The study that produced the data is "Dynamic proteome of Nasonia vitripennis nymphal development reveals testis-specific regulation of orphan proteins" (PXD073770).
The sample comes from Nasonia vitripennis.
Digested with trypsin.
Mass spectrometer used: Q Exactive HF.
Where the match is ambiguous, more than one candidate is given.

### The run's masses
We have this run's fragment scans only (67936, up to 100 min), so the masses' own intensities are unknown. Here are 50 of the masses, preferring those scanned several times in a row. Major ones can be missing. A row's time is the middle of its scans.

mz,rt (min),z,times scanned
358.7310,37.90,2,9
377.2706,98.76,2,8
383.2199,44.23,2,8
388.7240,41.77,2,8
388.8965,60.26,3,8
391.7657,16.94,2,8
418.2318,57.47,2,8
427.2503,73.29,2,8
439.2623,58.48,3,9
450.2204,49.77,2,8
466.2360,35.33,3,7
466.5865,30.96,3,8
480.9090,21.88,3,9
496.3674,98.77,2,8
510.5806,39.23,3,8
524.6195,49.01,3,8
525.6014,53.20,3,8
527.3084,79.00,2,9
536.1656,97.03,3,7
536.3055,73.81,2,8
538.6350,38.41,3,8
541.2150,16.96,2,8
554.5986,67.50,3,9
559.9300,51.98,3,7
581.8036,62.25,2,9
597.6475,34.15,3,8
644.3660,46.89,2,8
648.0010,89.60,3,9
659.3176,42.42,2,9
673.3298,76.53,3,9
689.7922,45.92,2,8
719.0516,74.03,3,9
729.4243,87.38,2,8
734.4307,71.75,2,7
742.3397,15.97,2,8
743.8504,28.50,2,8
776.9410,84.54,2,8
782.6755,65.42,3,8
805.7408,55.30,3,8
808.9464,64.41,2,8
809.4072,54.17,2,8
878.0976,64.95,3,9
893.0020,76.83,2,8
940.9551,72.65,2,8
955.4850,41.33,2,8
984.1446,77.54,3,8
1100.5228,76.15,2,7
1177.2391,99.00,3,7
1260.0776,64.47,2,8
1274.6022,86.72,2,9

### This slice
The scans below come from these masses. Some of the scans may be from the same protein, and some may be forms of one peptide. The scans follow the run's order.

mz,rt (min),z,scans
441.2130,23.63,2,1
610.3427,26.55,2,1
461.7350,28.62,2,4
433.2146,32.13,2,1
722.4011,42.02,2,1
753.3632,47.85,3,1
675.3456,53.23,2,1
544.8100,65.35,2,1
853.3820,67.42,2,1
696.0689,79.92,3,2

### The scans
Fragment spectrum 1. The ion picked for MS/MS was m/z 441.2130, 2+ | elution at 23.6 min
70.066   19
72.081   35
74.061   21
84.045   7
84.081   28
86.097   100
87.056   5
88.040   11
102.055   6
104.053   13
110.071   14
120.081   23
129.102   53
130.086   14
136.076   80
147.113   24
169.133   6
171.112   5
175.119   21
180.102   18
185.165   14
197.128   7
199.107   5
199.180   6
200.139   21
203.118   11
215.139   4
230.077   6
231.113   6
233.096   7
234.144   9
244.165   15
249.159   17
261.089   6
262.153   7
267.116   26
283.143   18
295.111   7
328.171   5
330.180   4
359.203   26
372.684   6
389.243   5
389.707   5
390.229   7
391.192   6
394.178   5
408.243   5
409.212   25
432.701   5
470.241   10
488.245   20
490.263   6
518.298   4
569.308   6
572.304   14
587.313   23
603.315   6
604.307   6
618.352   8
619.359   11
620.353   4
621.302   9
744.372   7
Fragment assignments:
- 175.119: y1
- 262.153: y2
- 359.203: y3
- 488.245: y4
- 587.313: y5
- 295.111: b2
- 394.178: b3
- 569.308: y5-H2O
- 231.113: b2-CH4SO
- 330.180: b3-CH4SO
- 267.116: a2
- 409.212: prec-CH4SO²⁺
- 432.701: prec-NH3²⁺
- 70.066: immonium P
- 72.081: immonium V
- 84.045: immonium E-H2O
- 102.055: immonium E
- 104.053: immonium M
- 120.081: immonium F
Possible peptides:
#1 M(+15.99)FVEPSR 99%
From: Protein transport protein Sec61 subunit gamma (100113939, A0A7M7GGC8)

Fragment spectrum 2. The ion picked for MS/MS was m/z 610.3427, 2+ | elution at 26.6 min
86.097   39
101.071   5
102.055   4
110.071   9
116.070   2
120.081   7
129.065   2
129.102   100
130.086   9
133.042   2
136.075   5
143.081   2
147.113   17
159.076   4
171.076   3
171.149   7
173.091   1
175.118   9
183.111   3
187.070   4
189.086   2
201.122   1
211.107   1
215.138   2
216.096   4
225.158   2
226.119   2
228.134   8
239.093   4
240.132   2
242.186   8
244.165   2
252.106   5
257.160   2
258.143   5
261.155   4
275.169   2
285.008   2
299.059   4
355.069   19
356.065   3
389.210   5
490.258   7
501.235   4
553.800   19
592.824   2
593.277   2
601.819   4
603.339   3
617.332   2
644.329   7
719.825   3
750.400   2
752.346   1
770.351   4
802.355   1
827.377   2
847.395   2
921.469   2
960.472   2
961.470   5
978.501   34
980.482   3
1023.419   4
Fragment assignments:
- 147.113: y1
- 275.169: y2
- 389.210: y3
- 490.258: y4
- 603.339: y5
- 750.400: y6
- 921.469: y8
- 978.501: y9
- 553.800: y10²⁺
- 242.186: b2
- 617.332: b6
- 129.102: y1-H2O
- 130.086: y1-NH3
- 257.160: y2-H2O
- 258.143: y2-NH3
- 960.472: y9-H2O
- 961.470: y9-NH3
- 225.158: b2-NH3
- 601.819: prec-NH3²⁺
- 86.097: immonium L/I
- 101.071: immonium Q
- 120.081: immonium F
Possible peptides:
#1 LKGGNFLTNQK 99%
From: Protein transport protein Sec24C (100116665, A0A7M7H476)

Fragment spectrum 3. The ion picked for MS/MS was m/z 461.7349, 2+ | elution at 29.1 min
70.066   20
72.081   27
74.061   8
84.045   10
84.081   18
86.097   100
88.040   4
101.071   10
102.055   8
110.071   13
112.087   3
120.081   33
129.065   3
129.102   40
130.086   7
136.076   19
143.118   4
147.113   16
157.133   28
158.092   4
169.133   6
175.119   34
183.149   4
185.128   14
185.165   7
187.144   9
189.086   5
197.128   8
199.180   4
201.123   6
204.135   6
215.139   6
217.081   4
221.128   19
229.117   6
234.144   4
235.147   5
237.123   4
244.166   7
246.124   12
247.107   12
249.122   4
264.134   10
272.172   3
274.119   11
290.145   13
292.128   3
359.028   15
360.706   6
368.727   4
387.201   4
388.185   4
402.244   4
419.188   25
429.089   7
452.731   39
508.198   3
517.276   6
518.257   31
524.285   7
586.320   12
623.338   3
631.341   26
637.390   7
Fragment assignments:
- 175.119: y1
- 290.145: y2
- 419.188: y3
- 518.257: y4
- 631.341: y5
- 292.128: b2
- 158.092: y1-NH3
- 274.119: b2-H2O
- 387.201: b3-H2O
- 388.185: b3-NH3
- 101.071: a1
- 264.134: a2
- 452.731: prec-H2O²⁺
- 201.123: VE-CO internal
- 229.117: VE internal
- 72.081: immonium V
- 84.045: immonium E-H2O
- 86.097: immonium L/I
- 88.040: immonium D
- 102.055: immonium E
- 112.087: immonium R-NH3
- 136.076: immonium Y
Possible peptides:
#1 QYLVEDR 99%
From: Protein transport protein Sec24C (100116665, A0A7M7H476)

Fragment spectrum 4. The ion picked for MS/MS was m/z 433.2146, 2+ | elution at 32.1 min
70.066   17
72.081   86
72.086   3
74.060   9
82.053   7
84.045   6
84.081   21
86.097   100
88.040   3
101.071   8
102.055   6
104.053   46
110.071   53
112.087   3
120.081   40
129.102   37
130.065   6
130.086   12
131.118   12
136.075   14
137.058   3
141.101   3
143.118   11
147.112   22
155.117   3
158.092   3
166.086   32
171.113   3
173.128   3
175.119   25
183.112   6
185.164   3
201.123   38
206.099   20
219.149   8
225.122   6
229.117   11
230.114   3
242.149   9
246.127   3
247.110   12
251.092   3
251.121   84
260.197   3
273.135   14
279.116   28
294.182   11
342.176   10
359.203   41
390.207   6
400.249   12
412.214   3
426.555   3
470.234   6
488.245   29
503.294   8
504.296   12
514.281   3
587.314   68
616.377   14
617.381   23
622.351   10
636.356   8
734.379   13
Compared with scan 1, the neutral mass is about 16.00 Da lighter. The peaks in common include scan 1's y1, y3, y4 and y5. Shifted by that mass: scan 1's b2 to 279.116.
Fragment assignments:
- 175.119: y1
- 359.203: y3
- 488.245: y4
- 587.314: y5
- 734.379: y6
- 279.116: b2
- 158.092: y1-NH3
- 342.176: y3-NH3
- 470.234: y4-H2O
- 251.121: a2
- 201.123: VE-CO internal
- 229.117: VE internal
- 70.066: immonium P
- 72.081: immonium V
- 84.045: immonium E-H2O
- 102.055: immonium E
- 104.053: immonium M
- 112.087: immonium R-NH3
- 120.081: immonium F
Possible peptides:
#1 MFVEPSR 99%
From: Protein transport protein Sec61 subunit gamma (100113939, A0A7M7GGC8)

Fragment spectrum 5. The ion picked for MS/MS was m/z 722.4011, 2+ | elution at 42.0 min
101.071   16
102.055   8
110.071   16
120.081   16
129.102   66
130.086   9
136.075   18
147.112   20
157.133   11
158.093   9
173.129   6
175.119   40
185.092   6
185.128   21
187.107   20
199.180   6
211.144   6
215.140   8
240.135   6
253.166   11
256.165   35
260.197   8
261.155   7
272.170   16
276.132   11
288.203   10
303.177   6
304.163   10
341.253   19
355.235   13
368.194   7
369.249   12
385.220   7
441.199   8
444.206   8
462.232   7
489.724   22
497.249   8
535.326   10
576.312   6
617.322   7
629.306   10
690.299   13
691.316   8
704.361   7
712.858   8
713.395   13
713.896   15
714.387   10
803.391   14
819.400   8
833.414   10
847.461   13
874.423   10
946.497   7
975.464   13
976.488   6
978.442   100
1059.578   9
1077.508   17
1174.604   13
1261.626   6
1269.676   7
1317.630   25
Fragment assignments:
- 175.119: y1
- 304.163: y2
- 833.414: y7
- 946.497: y8
- 1059.578: y9
- 1174.604: y10
- 385.220: b3
- 1269.676: b11
- 158.093: y1-NH3
- 253.166: b2-NH3
- 368.194: b3-NH3
- 713.395: prec-H2O²⁺
- 101.071: immonium Q
- 102.055: immonium E
- 713.896: prec-H2O²⁺ M+1
Possible peptides:
#1 IRDIISQVQSER 99%
From: Protein transport protein Sec24C (100116665, A0A7M7H476)

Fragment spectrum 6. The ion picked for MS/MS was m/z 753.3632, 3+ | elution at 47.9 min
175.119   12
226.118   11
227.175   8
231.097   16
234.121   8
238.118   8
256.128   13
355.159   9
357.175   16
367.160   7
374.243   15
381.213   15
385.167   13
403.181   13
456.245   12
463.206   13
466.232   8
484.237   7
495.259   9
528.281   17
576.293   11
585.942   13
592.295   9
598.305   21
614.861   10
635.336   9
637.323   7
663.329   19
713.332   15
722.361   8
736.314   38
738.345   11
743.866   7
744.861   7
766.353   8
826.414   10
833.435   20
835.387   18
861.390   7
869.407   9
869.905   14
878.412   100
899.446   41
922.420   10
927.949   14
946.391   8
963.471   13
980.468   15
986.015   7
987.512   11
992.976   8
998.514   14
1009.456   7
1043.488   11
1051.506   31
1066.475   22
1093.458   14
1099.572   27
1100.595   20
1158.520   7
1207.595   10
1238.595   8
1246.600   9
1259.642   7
Fragment assignments:
- 175.119: y1
- 598.305: y5
- 713.332: y6
- 826.414: y7
- 963.471: y8
- 1238.595: y10
- 878.412: y14²⁺
- 927.949: y15²⁺
- 403.181: b4
- 869.407: y14-H2O²⁺
- 869.905: y14-NH3²⁺
- 256.128: b3-H2O
- 385.167: b4-H2O
- 484.237: b5-H2O
- 355.159: PQE internal
Possible peptides:
#1 ATTEVPQEYFQHLDHTGQR selected as M+1 90%
From: Protein transport protein Sec24C (100116665, A0A7M7H476)

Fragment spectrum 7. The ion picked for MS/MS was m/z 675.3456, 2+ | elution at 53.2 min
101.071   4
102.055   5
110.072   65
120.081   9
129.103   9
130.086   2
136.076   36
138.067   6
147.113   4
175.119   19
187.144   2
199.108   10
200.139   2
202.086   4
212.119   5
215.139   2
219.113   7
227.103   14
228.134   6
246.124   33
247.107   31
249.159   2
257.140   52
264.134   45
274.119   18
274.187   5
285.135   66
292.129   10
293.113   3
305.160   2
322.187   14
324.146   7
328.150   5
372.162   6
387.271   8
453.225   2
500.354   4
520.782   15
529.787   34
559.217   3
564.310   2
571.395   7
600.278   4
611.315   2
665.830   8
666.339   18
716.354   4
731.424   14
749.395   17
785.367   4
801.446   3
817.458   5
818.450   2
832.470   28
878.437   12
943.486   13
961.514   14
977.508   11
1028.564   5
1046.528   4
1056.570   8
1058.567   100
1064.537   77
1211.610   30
Fragment assignments:
- 175.119: y1
- 274.187: y2
- 387.271: y3
- 500.354: y4
- 571.395: y5
- 731.424: y6
- 832.470: y7
- 961.514: y8
- 1058.567: y9
- 529.787: y9²⁺
- 611.315: y10²⁺
- 292.129: b2
- 520.782: y9-H2O²⁺
- 274.119: b2-H2O
- 101.071: a1
- 264.134: a2
- 666.339: prec-H2O²⁺
- 199.108: PE-CO internal
- 227.103: PE internal
- 328.150: PET internal
- 559.217: PETC(+57.02)A internal
- 102.055: immonium E
- 136.076: immonium Y
Possible peptides:
#1 QYPETC(+57.02)AILVR 99%
From: Probable methylthioribulose-1-phosphate dehydratase (A0A7M6UC83)
Likely also present: HFSVEGQLEFR [z=2] - b2 285.135, y2 322.187, y4 564.310, b5 600.278, y6 749.395, y7 878.437, y8 977.508, y9 1064.537, y10 1211.610

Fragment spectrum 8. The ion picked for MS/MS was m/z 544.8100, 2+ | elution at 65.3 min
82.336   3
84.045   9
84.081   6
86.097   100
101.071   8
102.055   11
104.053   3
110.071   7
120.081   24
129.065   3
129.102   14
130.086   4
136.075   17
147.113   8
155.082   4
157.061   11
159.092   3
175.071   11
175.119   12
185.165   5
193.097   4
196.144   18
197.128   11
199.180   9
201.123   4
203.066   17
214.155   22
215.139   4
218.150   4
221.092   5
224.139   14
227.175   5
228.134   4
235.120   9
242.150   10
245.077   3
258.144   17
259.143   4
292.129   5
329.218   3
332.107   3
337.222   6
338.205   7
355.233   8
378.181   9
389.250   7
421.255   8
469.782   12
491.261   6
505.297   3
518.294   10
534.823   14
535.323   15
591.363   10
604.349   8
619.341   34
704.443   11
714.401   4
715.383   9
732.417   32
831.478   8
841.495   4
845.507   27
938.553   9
Fragment assignments:
- 147.113: y1
- 218.150: y2
- 378.181: y3
- 491.261: y4
- 604.349: y5
- 732.417: y6
- 831.478: y7
- 258.144: b3
- 129.102: y1-H2O
- 130.086: y1-NH3
- 201.123: y2-NH3
- 715.383: y6-NH3
- 84.045: immonium Q-NH3
- 84.081: immonium K-NH3
- 86.097: immonium L/I
- 101.071: immonium Q
Possible peptides:
#1 SGLVQLLC(+57.02)AK 99%
From: Protein transport protein Sec24C (100116665, A0A7M7H476)
Likely also present: QLLLTEITR [z=2] - y1 175.119, b2 242.150, b3 355.233, y3 389.250, y4 518.294, y5 619.341, y7 845.507

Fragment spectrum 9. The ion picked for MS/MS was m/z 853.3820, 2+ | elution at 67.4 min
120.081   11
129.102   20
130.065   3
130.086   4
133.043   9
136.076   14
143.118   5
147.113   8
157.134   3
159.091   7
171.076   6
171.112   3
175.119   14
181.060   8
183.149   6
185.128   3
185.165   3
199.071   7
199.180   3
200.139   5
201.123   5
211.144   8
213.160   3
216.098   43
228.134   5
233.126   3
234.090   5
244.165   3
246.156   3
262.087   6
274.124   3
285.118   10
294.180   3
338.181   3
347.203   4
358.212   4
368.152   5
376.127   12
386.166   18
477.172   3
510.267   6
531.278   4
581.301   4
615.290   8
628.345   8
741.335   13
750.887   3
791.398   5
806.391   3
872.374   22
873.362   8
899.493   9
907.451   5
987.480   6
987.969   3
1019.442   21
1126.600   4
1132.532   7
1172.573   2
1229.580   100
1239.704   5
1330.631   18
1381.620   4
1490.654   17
Fragment assignments:
- 175.119: y1
- 246.156: y2
- 347.203: y3
- 510.267: y4
- 581.301: y5
- 741.335: y6
- 872.374: y7
- 1019.442: y8
- 1132.532: y9
- 1229.580: y10
- 615.290: y10²⁺
- 1330.631: y11
- 1490.654: y12
- 216.098: b2
- 376.127: b3
- 477.172: b4
- 199.071: b2-NH3
- 183.149: PL-CO internal
- 211.144: PL internal
- 234.090: C(+57.02)T-CO internal
- 262.087: C(+57.02)T internal
- 358.212: PLF internal
- 120.081: immonium F
- 133.043: immonium C(cam)
- 136.076: immonium Y
Possible peptides:
#1 SQC(+57.02)TPLFMC(+57.02)AYTAR 99%
From: Probable methylthioribulose-1-phosphate dehydratase (A0A7M6UC83)

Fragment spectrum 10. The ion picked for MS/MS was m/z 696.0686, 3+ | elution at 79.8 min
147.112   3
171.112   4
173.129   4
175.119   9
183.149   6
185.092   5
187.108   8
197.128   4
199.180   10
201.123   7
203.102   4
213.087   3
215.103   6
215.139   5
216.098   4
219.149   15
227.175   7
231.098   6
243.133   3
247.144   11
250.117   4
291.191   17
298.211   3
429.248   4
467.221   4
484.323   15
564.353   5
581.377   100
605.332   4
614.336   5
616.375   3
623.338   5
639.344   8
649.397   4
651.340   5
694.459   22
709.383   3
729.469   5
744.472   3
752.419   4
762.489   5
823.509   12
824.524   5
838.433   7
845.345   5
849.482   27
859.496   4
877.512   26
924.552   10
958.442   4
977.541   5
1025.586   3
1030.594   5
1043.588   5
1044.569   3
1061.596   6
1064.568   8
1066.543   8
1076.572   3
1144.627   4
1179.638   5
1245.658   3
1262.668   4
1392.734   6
Fragment assignments:
- 175.119: y1
- 484.323: y4
- 581.377: y5
- 291.191: y5²⁺
- 694.459: y6
- 823.509: y7
- 924.552: y8
- 1025.586: y9
- 227.175: b2
- 298.211: b3
- 649.397: b6
- 762.489: b7
- 877.512: b8
- 1061.596: b10
- 1392.734: b13
- 564.353: y5-NH3
- 744.472: b7-H2O
- 859.496: b8-H2O
- 1043.588: b10-H2O
- 1144.627: b11-H2O
- 623.338: b12-H2O²⁺
- 199.180: a2
- 185.092: PS internal
- 197.128: PV internal
- 203.102: TT internal
- 213.087: DP internal
- 215.139: TI internal
- 231.098: TE internal
- 243.133: EL internal
- 467.221: HTID internal
Possible peptides:
#1 LLALHTIDPSTTELPPVLR 99%
From: Protein transport protein Sec24C (100116665, A0A7M7H476)

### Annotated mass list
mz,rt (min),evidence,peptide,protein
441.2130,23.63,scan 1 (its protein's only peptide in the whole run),M(+15.99)FVEPSR,Protein transport protein Sec61 subunit gamma (A0A7M7GGC8) (rests on one peptide)
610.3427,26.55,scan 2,LKGGNFLTNQK,Protein transport protein Sec24C (A0A7M7H476)
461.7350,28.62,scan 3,QYLVEDR,Protein transport protein Sec24C (A0A7M7H476)
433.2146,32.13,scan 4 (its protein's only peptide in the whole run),MFVEPSR,Protein transport protein Sec61 subunit gamma (A0A7M7GGC8) (rests on one peptide)
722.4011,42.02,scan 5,IRDIISQVQSER,Protein transport protein Sec24C (A0A7M7H476)
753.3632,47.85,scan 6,ATTEVPQEYFQHLDHTGQR selected as M+1,Protein transport protein Sec24C (A0A7M7H476)
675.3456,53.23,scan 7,QYPETC(+57.02)AILVR,Probable methylthioribulose-1-phosphate dehydratase (A0A7M6UC83)
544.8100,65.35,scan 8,SGLVQLLC(+57.02)AK,Protein transport protein Sec24C (A0A7M7H476)
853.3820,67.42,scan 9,SQC(+57.02)TPLFMC(+57.02)AYTAR,Probable methylthioribulose-1-phosphate dehydratase (A0A7M6UC83)
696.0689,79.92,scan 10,LLALHTIDPSTTELPPVLR,Protein transport protein Sec24C (A0A7M7H476)

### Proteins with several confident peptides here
- Scans 2, 3, 5, 6, 8 and 10: 6 peptides of Protein transport protein Sec24C (100116665, A0A7M7H476). These scans cover residues 447-457, 559-577, 624-633, 1058-1076, 1139-1150 and 1171-1177 of its 1201 residues.
- Scans 7 and 9: 2 peptides of Probable methylthioribulose-1-phosphate dehydratase (A0A7M6UC83). These scans cover residues 92-105 and 180-190 of its 246 residues.